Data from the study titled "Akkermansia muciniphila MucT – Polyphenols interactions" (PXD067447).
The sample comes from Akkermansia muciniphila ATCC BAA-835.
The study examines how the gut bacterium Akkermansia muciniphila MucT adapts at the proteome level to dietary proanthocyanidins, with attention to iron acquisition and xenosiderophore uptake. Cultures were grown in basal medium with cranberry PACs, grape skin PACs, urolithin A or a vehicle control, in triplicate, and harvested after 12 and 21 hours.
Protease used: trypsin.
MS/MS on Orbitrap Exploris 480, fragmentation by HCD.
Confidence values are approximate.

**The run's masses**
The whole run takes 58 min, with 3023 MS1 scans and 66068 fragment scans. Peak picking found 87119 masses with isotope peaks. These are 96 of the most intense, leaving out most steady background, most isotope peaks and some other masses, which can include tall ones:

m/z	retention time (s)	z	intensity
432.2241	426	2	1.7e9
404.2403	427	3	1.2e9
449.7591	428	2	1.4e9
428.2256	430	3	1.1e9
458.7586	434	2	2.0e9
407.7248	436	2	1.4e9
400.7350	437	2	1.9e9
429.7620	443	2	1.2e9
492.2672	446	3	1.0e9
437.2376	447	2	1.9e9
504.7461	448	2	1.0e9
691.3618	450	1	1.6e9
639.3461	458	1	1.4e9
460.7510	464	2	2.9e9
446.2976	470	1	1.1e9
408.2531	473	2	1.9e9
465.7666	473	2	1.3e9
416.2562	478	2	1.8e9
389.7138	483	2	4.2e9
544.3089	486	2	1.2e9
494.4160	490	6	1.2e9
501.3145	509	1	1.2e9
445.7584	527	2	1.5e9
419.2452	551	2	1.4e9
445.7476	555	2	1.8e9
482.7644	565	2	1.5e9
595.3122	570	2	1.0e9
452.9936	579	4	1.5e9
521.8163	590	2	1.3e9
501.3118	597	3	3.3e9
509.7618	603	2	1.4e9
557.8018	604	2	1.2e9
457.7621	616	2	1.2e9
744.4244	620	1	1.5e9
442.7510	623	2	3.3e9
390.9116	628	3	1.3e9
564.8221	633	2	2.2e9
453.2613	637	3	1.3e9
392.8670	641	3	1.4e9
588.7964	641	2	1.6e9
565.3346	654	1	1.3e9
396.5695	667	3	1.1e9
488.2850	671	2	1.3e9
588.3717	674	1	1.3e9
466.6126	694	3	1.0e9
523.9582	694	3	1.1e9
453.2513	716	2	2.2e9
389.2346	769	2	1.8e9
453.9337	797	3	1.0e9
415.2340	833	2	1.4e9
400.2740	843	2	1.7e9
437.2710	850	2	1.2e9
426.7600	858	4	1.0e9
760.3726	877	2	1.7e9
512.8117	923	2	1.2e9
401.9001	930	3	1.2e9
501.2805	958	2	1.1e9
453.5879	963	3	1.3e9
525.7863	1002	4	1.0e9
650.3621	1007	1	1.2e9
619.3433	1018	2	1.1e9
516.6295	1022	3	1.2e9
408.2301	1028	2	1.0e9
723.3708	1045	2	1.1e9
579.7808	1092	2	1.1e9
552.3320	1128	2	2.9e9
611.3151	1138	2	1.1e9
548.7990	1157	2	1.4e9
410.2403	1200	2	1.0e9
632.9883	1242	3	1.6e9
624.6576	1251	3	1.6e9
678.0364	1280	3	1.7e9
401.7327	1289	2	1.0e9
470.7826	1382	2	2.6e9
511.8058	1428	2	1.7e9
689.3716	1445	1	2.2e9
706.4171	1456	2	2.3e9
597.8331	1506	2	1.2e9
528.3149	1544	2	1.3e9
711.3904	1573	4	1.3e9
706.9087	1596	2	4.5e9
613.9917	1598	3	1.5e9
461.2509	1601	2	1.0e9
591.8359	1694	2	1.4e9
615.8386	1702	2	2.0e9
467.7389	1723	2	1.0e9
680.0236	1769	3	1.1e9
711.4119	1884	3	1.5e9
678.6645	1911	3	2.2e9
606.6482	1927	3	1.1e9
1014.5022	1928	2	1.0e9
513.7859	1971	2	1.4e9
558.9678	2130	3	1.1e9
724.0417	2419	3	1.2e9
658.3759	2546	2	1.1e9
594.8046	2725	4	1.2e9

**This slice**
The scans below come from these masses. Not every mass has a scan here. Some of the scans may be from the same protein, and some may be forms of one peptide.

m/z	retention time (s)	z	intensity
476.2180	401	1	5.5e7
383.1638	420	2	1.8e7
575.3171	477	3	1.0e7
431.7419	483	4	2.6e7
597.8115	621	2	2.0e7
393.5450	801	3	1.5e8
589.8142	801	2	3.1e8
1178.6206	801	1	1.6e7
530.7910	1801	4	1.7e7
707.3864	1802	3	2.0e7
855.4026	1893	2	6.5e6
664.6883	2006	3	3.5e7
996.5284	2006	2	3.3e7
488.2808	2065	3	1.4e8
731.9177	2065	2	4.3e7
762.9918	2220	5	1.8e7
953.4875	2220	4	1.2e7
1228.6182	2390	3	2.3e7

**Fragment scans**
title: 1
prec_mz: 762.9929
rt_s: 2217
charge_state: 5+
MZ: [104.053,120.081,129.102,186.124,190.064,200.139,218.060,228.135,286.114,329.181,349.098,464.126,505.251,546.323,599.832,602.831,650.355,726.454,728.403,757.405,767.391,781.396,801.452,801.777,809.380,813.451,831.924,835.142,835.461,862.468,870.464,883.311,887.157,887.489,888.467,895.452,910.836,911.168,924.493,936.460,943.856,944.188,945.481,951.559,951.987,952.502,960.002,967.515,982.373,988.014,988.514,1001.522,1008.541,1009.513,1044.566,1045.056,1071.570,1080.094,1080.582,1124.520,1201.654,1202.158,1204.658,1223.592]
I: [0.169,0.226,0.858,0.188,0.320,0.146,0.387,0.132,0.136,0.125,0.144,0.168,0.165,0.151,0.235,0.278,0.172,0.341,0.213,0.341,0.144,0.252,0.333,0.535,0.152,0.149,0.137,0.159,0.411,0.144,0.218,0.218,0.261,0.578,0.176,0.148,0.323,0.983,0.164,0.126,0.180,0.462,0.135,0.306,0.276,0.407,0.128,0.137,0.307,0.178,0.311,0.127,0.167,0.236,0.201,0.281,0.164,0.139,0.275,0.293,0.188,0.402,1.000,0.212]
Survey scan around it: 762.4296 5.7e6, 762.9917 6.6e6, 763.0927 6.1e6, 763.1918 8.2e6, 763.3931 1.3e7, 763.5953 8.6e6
Sequences that fit: {"NCMDFGTNVVAGVTPGKGGQLFEGKVPVFDTVAEAKK": "probable, 90%"}
From: Succinate--CoA ligase [ADP-forming] subunit alpha (sucD, B2UMH4)
Fragment assignments:
* 104.053 = imm. M
* 120.081 = imm. F
* 129.102 = y1-18
* 190.064 = a2
* 218.060 = b2
* 228.135 = int(VAG)
* 329.181 = int(EAK)
* 349.098 = b3
* 464.126 = b4
* 546.323 = y5
* 602.831 = y11^2
* 801.452 = y23^3
* 883.311 = b8
* 887.157 = y26^3
* 887.489 = y26^3 isotope
* 910.836 = y27^3
* 911.168 = y27^3 isotope
* 943.856 = y28^3
* 944.188 = y28^3 isotope
* 982.373 = b9
* 1008.541 = y9
* 1201.654 = y23^2
* 1202.158 = y23^2 isotope
* 1204.658 = y11
Likely interfering peptide: KALGAALTPQIVDSLEDRFDK, charge 3, m/z 763.09; its peaks: b2 200.139, b8 726.454, y6 809.380, b10 951.559, y9 1124.520, y10 1223.592

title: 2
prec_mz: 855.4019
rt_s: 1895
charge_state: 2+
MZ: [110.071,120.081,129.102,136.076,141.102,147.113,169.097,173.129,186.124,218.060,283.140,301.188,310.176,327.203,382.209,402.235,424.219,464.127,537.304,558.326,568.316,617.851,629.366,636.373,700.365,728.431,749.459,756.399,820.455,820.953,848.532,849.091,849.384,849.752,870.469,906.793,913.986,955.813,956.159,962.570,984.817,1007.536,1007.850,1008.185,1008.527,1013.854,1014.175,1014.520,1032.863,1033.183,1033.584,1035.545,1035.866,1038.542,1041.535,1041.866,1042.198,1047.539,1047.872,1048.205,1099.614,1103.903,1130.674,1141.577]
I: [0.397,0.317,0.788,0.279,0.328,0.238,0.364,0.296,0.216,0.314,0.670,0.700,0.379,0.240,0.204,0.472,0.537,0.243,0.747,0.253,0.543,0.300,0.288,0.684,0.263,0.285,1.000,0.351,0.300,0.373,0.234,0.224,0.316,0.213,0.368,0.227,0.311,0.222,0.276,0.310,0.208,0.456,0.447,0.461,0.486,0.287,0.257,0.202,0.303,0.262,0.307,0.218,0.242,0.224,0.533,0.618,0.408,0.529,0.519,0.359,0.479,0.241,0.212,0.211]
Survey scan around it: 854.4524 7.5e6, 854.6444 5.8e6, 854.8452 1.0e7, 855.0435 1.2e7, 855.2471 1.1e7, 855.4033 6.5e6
Sequences that fit: {"NCMDFGTNVVAGVTPGK": "confident, 99%"}
From: Succinate--CoA ligase [ADP-forming] subunit alpha (sucD, B2UMH4)
Fragment assignments:
* 120.081 = imm. F
* 129.102 = y1-18
* 147.113 = y1
* 186.124 = y2-18
* 218.060 = b2
* 301.188 = y3
* 402.235 = y4
* 464.127 = b4
* 558.326 = y6
* 629.366 = y7
* 728.431 = y8
* 1099.614 = y12

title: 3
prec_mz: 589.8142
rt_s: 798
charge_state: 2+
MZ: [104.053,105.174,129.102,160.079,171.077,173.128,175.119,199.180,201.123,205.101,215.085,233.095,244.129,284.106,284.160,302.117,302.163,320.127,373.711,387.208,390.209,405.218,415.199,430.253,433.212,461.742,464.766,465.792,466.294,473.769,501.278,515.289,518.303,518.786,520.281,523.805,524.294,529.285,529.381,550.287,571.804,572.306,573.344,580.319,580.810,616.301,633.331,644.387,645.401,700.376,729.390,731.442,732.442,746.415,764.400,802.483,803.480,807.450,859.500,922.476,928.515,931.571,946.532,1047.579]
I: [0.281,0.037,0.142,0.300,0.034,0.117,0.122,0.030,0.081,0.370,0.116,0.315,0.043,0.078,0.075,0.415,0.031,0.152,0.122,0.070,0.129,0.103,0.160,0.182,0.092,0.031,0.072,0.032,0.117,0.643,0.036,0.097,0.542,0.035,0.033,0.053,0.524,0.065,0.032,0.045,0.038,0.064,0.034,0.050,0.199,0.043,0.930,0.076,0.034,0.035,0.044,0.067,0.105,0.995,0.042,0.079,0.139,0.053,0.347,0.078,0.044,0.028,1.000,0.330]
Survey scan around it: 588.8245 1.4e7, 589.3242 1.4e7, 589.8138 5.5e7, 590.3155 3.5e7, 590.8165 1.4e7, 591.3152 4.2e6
Sequences that fit: {"MTSLIDKNTR": "confident, 99%"}
From: Succinate--CoA ligase [ADP-forming] subunit alpha (sucD, B2UMH4)
Fragment assignments:
* 104.053 = imm. M
* 173.128 = int(SL-28)
* 175.119 = y1
* 201.123 = int(SL)
* 205.101 = a2
* 215.085 = b2-18
* 233.095 = b2
* 244.129 = int(DK)
* 302.117 = b3-18
* 320.127 = b3
* 373.711 = y6^2
* 390.209 = y3
* 405.218 = a4
* 415.199 = b4-18
* 430.253 = y7^2
* 433.212 = b4
* 464.766 = y8-18^2
* 473.769 = y8^2
* 501.278 = y4-17
* 515.289 = y9-18^2
* 518.303 = y4
* 524.294 = y9^2
* 580.810 = parent-18^2
* 616.301 = y5-17
* 633.331 = y5
* 729.390 = y6-17
* 746.415 = y6
* 859.500 = y7
* 928.515 = y8-18
* 946.532 = y8
* 1047.579 = y9

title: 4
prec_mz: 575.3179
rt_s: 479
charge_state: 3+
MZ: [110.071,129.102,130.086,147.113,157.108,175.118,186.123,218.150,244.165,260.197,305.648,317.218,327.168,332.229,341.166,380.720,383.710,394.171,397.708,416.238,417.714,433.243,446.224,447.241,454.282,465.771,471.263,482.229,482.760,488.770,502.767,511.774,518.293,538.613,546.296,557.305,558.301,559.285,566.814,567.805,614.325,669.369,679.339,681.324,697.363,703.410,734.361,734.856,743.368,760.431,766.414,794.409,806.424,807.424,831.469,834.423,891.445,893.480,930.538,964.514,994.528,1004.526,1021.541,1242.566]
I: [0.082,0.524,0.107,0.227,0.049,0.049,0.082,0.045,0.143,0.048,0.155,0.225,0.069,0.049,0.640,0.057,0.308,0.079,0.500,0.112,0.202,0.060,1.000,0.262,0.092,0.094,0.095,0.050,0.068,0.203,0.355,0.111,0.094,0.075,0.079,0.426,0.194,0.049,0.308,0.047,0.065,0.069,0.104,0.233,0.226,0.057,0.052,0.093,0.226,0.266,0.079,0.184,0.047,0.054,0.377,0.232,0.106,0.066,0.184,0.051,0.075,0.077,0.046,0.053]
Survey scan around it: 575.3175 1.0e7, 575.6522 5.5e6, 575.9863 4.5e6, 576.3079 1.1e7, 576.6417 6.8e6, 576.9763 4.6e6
Sequences that fit: {"RMGHAGAIVAGGKGTAAAK": "confident, 99%"}
From: Succinate--CoA ligase [ADP-forming] subunit alpha (sucD, B2UMH4)
Fragment assignments:
* 110.071 = imm. H
* 129.102 = y1-18
* 130.086 = y1-17
* 147.113 = y1
* 186.123 = int(GK)
* 218.150 = y2
* 305.648 = b6^2
* 341.166 = b7^2
* 380.720 = y9^2
* 397.708 = b8^2
* 416.238 = y10^2
* 447.241 = b9^2
* 465.771 = y11^2
* 482.229 = b4
* 482.760 = b10^2
* 518.293 = y6
* 681.324 = b7
* 703.410 = y8
* 760.431 = y9
* 766.414 = a8
* 794.409 = b8
* 831.469 = y10
* 893.480 = b9
* 930.538 = y11
* 964.514 = b10
* 1021.541 = b11
Likely interfering peptide: RPGSEAVHGIK, charge 2, m/z 575.82; its peaks: y2 260.197, y3 317.218, b7 697.363, b8 834.423, b9 891.445, y10 994.528, b10 1004.526

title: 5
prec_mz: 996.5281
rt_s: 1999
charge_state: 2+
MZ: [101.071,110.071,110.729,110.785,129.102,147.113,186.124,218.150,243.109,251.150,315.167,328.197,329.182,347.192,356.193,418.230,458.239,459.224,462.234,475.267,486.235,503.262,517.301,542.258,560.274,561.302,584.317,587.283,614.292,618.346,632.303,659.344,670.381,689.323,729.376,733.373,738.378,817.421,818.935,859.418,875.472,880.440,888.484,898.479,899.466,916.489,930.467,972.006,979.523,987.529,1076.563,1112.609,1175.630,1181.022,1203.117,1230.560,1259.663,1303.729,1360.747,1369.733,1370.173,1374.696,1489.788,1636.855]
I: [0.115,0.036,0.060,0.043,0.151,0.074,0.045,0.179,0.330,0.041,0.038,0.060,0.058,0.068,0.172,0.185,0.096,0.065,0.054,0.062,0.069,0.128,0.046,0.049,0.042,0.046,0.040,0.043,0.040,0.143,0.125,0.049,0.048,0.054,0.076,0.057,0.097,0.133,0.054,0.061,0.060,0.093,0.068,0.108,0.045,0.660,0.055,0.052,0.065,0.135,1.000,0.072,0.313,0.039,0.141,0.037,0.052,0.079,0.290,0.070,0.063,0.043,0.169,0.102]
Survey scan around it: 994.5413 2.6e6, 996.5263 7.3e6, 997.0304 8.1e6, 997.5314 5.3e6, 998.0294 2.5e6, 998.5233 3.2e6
Sequences that fit: {"GGQLFEGKVPVFDTVAEAK": "confident, 99%"}
From: Succinate--CoA ligase [ADP-forming] subunit alpha (sucD, B2UMH4)
Fragment assignments:
* 101.071 = imm. Q
* 129.102 = y1-18
* 147.113 = y1
* 186.124 = int(GK)
* 218.150 = y2
* 243.109 = b3
* 315.167 = int(EGK)
* 328.197 = a4
* 329.182 = y3-18
* 347.192 = y3
* 356.193 = b4
* 418.230 = y4
* 459.224 = int(PVFD)
* 462.234 = int(FEGK)
* 475.267 = a5
* 486.235 = b5-17
* 503.262 = b5
* 517.301 = y5
* 560.274 = int(PVFDT)
* 614.292 = b6-18
* 618.346 = y6
* 632.303 = b6
* 659.344 = int(PVFDTV)
* 689.323 = b7
* 729.376 = b14-18^2
* 733.373 = y7
* 738.378 = b14^2
* 817.421 = b8
* 818.935 = y15^2
* 875.472 = y16^2
* 880.440 = y8
* 898.479 = b9-18
* 899.466 = b9-17
* 916.489 = b9
* 987.529 = parent-18^2
* 1076.563 = y10
* 1112.609 = b11
* 1175.630 = y11
* 1303.729 = y12
* 1360.747 = y13
* 1374.696 = b13
* 1489.788 = y14
* 1636.855 = y15

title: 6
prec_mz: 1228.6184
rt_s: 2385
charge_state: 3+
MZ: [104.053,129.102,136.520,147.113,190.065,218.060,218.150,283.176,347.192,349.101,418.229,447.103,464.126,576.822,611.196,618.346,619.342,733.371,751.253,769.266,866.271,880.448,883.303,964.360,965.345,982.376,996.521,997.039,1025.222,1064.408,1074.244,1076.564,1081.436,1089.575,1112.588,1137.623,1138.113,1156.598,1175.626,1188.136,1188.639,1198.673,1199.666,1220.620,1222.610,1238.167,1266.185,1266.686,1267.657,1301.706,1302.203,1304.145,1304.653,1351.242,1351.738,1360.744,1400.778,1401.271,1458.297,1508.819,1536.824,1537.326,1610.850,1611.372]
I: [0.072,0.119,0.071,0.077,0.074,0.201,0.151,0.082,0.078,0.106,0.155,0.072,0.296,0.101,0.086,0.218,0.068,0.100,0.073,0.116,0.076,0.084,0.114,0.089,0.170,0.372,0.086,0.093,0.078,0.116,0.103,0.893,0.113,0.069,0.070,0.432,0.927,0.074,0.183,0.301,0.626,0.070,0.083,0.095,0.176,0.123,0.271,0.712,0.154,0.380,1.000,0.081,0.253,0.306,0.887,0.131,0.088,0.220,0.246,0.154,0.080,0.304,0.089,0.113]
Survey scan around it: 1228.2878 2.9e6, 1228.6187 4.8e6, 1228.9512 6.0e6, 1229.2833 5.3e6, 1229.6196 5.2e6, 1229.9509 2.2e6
Sequences that fit: {"NCMDFGTNVVAGVTPGKGGQLFEGKVPVFDTVAEAK as its M+1 isotope": "likely, 75%", "NCMDFGTNVVAGVTPGKGGQ[Deamidated]LFEGKVPVFDTVAEAK": "unlikely, 10%", "something else": "unlikely, 15%"}
From: Succinate--CoA ligase [ADP-forming] subunit alpha (sucD, B2UMH4)
Fragment assignments for the leading candidate:
* 104.053 = imm. M
* 129.102 = y1-18
* 147.113 = y1
* 190.065 = a2
* 218.060 = b2
* 218.150 = y2
* 283.176 = int(PGK)
* 347.192 = y3
* 349.101 = b3
* 418.229 = y4
* 447.103 = b4-17
* 464.126 = b4
* 611.196 = b5
* 618.346 = y6
* 733.371 = y7
* 751.253 = b7-18
* 769.266 = b7
* 866.271 = b8-17
* 880.448 = y8
* 883.303 = b8
* 964.360 = b9-18
* 965.345 = b9-17
* 982.376 = b9
* 996.521 = y19^2
* 1064.408 = b10-17
* 1076.564 = y10
* 1081.436 = b10
* 1137.623 = y22^2
* 1175.626 = y11
* 1188.136 = y23^2
* 1188.639 = y23^2 isotope
* 1222.610 = parent-17^3
* 1266.185 = y25^2
* 1266.686 = y25^2 isotope
* 1301.706 = y26^2
* 1302.203 = y26^2 isotope
* 1304.145 = b26^2
* 1304.653 = b26^2 isotope
* 1351.242 = y27^2
* 1351.738 = y27^2 isotope
* 1360.744 = y13
* 1400.778 = y28^2
* 1401.271 = y28^2 isotope
* 1536.824 = y31^2
* 1537.326 = y31^2 isotope

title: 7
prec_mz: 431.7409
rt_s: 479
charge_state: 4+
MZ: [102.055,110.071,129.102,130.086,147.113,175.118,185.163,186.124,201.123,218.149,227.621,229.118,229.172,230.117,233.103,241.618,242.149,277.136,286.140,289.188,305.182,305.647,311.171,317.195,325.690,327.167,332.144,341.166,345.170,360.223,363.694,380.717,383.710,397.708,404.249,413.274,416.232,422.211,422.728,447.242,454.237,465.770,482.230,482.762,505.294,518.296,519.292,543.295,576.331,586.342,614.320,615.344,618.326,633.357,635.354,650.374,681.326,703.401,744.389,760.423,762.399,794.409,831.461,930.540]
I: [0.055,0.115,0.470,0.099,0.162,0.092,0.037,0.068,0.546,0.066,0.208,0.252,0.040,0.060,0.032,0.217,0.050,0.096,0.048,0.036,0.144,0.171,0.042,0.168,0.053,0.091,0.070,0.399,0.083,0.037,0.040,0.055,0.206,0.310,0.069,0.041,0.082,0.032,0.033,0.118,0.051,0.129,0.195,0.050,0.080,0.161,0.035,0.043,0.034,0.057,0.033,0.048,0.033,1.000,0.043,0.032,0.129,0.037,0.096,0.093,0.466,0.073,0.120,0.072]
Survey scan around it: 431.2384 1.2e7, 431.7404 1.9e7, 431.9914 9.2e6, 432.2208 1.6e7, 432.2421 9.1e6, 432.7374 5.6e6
The same neutral mass as scan 4, at another charge and at about the same time. The peaks in common include that scan's y6, y8, y9, y9^2, y10, y10^2, y11 and y11^2.
Sequences that fit: {"RMGHAGAIVAGGKGTAAAK": "confident, 99%"}
From: Succinate--CoA ligase [ADP-forming] subunit alpha (sucD, B2UMH4)
Fragment assignments:
* 110.071 = imm. H
* 129.102 = y1-18
* 130.086 = y1-17
* 147.113 = y1
* 186.124 = int(GK)
* 201.123 = y2-17
* 218.149 = y2
* 233.103 = b4-17^2
* 241.618 = b4^2
* 242.149 = int(GAI)
* 277.136 = b5^2
* 289.188 = y3
* 305.647 = b6^2
* 341.166 = b7^2
* 345.170 = b3
* 360.223 = y4
* 380.717 = y9^2
* 397.708 = b8^2
* 416.232 = y10^2
* 447.242 = b9^2
* 465.770 = y11^2
* 482.230 = b4
* 482.762 = b10^2
* 518.296 = y6
* 586.342 = y14^2
* 681.326 = b7
* 703.401 = y8
* 760.423 = y9
* 794.409 = b8
* 831.461 = y10
* 930.540 = y11

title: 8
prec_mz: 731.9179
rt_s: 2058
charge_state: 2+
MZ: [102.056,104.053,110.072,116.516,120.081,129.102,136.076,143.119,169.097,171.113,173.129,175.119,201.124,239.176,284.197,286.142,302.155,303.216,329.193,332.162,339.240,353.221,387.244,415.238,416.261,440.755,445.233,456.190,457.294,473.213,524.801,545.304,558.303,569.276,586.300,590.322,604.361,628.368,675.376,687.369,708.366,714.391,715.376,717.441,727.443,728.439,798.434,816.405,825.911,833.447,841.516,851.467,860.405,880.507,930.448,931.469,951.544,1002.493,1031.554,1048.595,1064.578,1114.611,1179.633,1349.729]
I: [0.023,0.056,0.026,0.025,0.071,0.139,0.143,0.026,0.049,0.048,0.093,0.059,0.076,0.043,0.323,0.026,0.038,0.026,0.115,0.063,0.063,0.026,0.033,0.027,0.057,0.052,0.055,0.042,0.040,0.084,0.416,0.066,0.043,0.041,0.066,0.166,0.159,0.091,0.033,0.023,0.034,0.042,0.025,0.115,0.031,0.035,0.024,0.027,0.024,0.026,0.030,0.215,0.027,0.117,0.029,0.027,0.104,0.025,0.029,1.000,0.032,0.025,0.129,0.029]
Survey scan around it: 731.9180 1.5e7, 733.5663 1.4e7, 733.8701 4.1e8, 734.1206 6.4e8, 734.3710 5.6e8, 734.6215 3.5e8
Sequences that fit: {"IGIMPAYIFKPGR": "confident, 99%"}
From: Succinate--CoA ligase [ADP-forming] subunit alpha (sucD, B2UMH4)
Fragment assignments:
* 104.053 = imm. M
* 120.081 = imm. F
* 136.076 = imm. Y
* 143.119 = a2
* 169.097 = int(PA)
* 171.113 = b2
* 175.119 = y1
* 284.197 = b3
* 302.155 = int(GIM)
* 329.193 = y3
* 332.162 = int(PAY)
* 387.244 = a4
* 415.238 = b4
* 440.755 = y7^2
* 457.294 = y4
* 524.801 = y9^2
* 590.322 = y10^2
* 604.361 = y5
* 675.376 = y12^2
* 717.441 = y6
* 880.507 = y7
* 951.544 = y8
* 1048.595 = y9
* 1179.633 = y10
* 1349.729 = y12

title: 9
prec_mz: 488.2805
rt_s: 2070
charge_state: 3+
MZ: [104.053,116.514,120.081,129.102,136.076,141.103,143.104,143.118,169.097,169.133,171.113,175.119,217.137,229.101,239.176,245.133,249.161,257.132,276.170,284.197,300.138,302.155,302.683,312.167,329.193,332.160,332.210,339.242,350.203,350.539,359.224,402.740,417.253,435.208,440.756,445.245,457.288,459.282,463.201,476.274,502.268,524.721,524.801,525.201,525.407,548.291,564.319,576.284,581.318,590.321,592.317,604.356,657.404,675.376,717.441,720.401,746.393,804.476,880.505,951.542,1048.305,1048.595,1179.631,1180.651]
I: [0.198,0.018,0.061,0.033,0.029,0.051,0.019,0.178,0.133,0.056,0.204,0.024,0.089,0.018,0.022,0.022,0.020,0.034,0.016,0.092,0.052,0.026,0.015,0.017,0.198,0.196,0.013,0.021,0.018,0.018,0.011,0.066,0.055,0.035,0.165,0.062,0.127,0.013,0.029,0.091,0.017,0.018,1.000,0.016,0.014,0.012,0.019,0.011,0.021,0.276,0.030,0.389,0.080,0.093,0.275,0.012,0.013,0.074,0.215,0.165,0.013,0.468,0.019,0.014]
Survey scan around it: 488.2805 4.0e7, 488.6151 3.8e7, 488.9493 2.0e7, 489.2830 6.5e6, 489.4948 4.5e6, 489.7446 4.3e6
The same neutral mass as scan 8, at another charge and at about the same time. The peaks in common include scan 8's y7, y7^2, y8, y9, y9^2, y10, y10^2 and y12^2.
Sequences that fit: {"IGIMPAYIFKPGR": "confident, 99%"}
From: Succinate--CoA ligase [ADP-forming] subunit alpha (sucD, B2UMH4)
Fragment assignments:
* 104.053 = imm. M
* 120.081 = imm. F
* 136.076 = imm. Y
* 141.103 = int(PA-28)
* 143.118 = a2
* 169.097 = int(PA)
* 171.113 = b2
* 175.119 = y1
* 217.137 = int(IM-28)
* 229.101 = int(MP)
* 245.133 = int(IM)
* 276.170 = int(FK)
* 284.197 = b3
* 300.138 = int(MPA)
* 302.155 = int(GIM)
* 302.683 = y5^2
* 312.167 = y3-17
* 329.193 = y3
* 332.160 = int(PAY)
* 359.224 = y6^2
* 440.756 = y7^2
* 445.245 = int(PAYI)
* 457.288 = y4
* 463.201 = int(MPAY)
* 476.274 = y8^2
* 524.801 = y9^2
* 590.321 = y10^2
* 592.317 = int(PAYIF)
* 604.356 = y5
* 675.376 = y12^2
* 717.441 = y6
* 746.393 = b7
* 880.505 = y7
* 951.542 = y8
* 1048.595 = y9
* 1179.631 = y10

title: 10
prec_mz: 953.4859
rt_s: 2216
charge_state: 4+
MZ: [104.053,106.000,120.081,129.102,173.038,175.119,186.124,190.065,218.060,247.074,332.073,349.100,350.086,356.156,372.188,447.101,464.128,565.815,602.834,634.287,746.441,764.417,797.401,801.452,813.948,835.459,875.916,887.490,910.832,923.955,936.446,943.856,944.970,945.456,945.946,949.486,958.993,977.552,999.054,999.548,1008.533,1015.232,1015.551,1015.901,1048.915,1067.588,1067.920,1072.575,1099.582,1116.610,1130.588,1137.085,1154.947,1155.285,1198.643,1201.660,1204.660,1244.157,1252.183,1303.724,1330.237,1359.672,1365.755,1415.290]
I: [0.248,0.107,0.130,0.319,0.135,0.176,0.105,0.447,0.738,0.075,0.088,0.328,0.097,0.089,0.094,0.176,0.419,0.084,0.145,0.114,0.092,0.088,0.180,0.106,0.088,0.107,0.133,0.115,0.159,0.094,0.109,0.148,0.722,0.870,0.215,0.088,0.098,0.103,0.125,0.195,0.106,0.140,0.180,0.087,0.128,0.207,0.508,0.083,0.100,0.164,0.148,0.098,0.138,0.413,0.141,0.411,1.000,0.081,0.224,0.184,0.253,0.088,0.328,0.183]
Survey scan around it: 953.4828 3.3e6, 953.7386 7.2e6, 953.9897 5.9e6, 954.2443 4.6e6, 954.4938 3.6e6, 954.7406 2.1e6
Same neutral mass as scan 1, in a different charge state and at about the same time. The peaks in common include that scan's b4, y9, y11, y11^2, y23^2, y23^3, y27^3 and y28^3.
Sequences that fit: {"NCMDFGTNVVAGVTPGKGGQLFEGKVPVFDTVAEAKK": "probable, 90%"}
From: Succinate--CoA ligase [ADP-forming] subunit alpha (sucD, B2UMH4)
Fragment assignments:
* 104.053 = imm. M
* 120.081 = imm. F
* 129.102 = y1-18
* 186.124 = int(GK)
* 190.065 = a2
* 218.060 = b2
* 247.074 = int(MD)
* 332.073 = b3-17
* 349.100 = b3
* 350.086 = int(CMD)
* 372.188 = int(GTNV)
* 447.101 = b4-17
* 464.128 = b4
* 602.834 = y11^2
* 746.441 = y7
* 801.452 = y23^3
* 910.832 = y27^3
* 943.856 = y28^3
* 1008.533 = y9
* 1067.588 = y32^3
* 1067.920 = y32^3 isotope
* 1116.610 = y33^3
* 1154.947 = y34^3
* 1155.285 = y34^3 isotope
* 1198.643 = y35^3
* 1201.660 = y23^2
* 1204.660 = y11
* 1252.183 = y24^2
* 1303.724 = y12
* 1330.237 = y26^2
* 1365.755 = y27^2
* 1415.290 = y28^2

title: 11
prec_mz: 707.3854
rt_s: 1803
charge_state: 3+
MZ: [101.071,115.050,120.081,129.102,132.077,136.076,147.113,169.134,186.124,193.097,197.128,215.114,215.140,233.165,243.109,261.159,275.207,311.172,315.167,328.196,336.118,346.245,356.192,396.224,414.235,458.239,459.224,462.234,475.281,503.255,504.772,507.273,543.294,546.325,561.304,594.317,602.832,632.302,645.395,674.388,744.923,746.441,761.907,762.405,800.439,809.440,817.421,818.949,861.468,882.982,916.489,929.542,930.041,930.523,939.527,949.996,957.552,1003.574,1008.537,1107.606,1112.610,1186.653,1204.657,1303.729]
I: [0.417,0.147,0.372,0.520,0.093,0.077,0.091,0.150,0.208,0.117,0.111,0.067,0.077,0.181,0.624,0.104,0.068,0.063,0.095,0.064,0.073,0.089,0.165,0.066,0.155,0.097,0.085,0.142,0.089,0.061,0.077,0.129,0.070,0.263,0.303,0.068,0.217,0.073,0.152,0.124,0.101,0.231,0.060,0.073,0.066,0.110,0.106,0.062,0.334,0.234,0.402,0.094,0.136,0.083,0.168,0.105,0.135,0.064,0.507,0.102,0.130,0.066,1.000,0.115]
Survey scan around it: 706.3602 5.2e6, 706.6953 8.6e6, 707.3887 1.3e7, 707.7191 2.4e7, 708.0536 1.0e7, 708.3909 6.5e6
Against scan 5, the neutral mass is about 128.09 Da heavier. Recurring here: that scan's b3, b4, b6, b8, b9, b11 and y1. Moved by the same mass: scan 5's y2 to 346.245 (y3 here), y4 to 546.325 (y5 here), y5 to 645.395 (y6 here), y6 to 746.441 (y7 here), y7 to 861.468 (y8 here).
Sequences that fit: {"GGQLFEGKVPVFDTVAEAKK": "confident, 99%"}
From: Succinate--CoA ligase [ADP-forming] subunit alpha (sucD, B2UMH4)
Fragment assignments:
* 101.071 = imm. Q
* 115.050 = b2
* 120.081 = imm. F
* 129.102 = y1-18
* 147.113 = y1
* 169.134 = int(VP-28)
* 186.124 = int(GK)
* 197.128 = int(VP)
* 215.114 = a3
* 233.165 = int(LF-28)
* 243.109 = b3
* 261.159 = int(LF)
* 275.207 = y2
* 315.167 = int(EGK)
* 328.196 = a4
* 346.245 = y3
* 356.192 = b4
* 414.235 = int(EGKV)
* 459.224 = int(PVFD)
* 462.234 = int(FEGK)
* 504.772 = y9^2
* 507.273 = b10^2
* 546.325 = y5
* 594.317 = y11-17^2
* 602.832 = y11^2
* 632.302 = b6
* 645.395 = y6
* 744.923 = y14^2
* 746.441 = y7
* 800.439 = y15-18^2
* 809.440 = y15^2
* 817.421 = b8
* 861.468 = y8
* 882.982 = y16^2
* 916.489 = b9
* 930.523 = y17-18^2
* 939.527 = y17^2
* 1008.537 = y9
* 1107.606 = y10
* 1112.610 = b11
* 1186.653 = y11-18
* 1204.657 = y11
* 1303.729 = y12

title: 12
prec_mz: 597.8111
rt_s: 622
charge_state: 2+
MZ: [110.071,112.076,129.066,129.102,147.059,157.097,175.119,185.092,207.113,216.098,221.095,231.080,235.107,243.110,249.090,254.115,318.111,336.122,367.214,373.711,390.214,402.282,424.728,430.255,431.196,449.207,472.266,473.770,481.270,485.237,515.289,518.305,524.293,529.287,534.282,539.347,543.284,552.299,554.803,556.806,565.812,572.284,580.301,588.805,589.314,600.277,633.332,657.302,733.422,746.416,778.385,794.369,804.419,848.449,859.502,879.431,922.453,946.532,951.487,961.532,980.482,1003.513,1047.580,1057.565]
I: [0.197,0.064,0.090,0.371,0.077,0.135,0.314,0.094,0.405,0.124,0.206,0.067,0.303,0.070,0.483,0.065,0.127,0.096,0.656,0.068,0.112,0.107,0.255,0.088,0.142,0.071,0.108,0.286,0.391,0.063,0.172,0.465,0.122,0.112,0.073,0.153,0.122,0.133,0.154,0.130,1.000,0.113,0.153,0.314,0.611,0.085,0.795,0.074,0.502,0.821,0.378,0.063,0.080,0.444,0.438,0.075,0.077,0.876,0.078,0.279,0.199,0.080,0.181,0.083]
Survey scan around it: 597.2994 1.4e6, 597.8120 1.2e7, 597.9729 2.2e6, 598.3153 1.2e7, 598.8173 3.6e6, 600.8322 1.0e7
Against scan 3, the neutral mass is about 15.99 Da heavier. The peaks in common include scan 3's y6, y6^2, y7, y7^2, y8, y8^2, y9 and y9^2. Shifted by that mass: that scan's b2 to 249.090, b3 to 336.122, b4 to 449.207.
Sequences that fit: {"M[Oxidation]TSLIDKNTR": "confident, 99%"}
From: Succinate--CoA ligase [ADP-forming] subunit alpha (sucD, B2UMH4)
Fragment assignments:
* 175.119 = y1
* 185.092 = b2-64
* 216.098 = int(NT)
* 221.095 = a2
* 231.080 = b2-18
* 249.090 = b2
* 318.111 = b3-18
* 336.122 = b3
* 373.711 = y6^2
* 390.214 = y3
* 430.255 = y7^2
* 431.196 = b4-18
* 449.207 = b4
* 473.770 = y8^2
* 515.289 = y9-18^2
* 518.305 = y4
* 524.293 = y9^2
* 565.812 = parent-64^2
* 588.805 = parent-18^2
* 633.332 = y5
* 746.416 = y6
* 859.502 = y7
* 946.532 = y8
* 1047.580 = y9

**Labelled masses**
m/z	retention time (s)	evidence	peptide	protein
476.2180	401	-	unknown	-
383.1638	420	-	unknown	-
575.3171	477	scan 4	RMGHAGAIVAGGKGTAAAK	sucD
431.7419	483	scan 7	RMGHAGAIVAGGKGTAAAK	sucD
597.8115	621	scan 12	M[Oxidation]TSLIDKNTR	sucD
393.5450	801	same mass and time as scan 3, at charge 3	MTSLIDKNTR	sucD
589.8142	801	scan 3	MTSLIDKNTR	sucD
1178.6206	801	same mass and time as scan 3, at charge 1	MTSLIDKNTR	sucD
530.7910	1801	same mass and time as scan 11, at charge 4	GGQLFEGKVPVFDTVAEAKK	sucD
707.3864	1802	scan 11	GGQLFEGKVPVFDTVAEAKK	sucD
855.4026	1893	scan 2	NCMDFGTNVVAGVTPGK	sucD
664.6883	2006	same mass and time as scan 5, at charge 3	GGQLFEGKVPVFDTVAEAK	sucD
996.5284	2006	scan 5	GGQLFEGKVPVFDTVAEAK	sucD
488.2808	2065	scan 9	IGIMPAYIFKPGR	sucD
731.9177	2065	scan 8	IGIMPAYIFKPGR	sucD
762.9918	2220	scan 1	NCMDFGTNVVAGVTPGKGGQLFEGKVPVFDTVAEAKK	sucD
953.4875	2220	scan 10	NCMDFGTNVVAGVTPGKGGQLFEGKVPVFDTVAEAKK	sucD
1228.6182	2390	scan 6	NCMDFGTNVVAGVTPGKGGQLFEGKVPVFDTVAEAK as its M+1 isotope (uncertain)	sucD

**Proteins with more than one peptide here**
- Scans 1, 2, 3, 4, 5, 6, 7, 8, 9, 10, 11 and 12: 8 peptides of Succinate--CoA ligase [ADP-forming] subunit alpha (sucD, B2UMH4). These scans cover residues 1-10, 27-63, 137-149 and 246-264 of its 295 residues.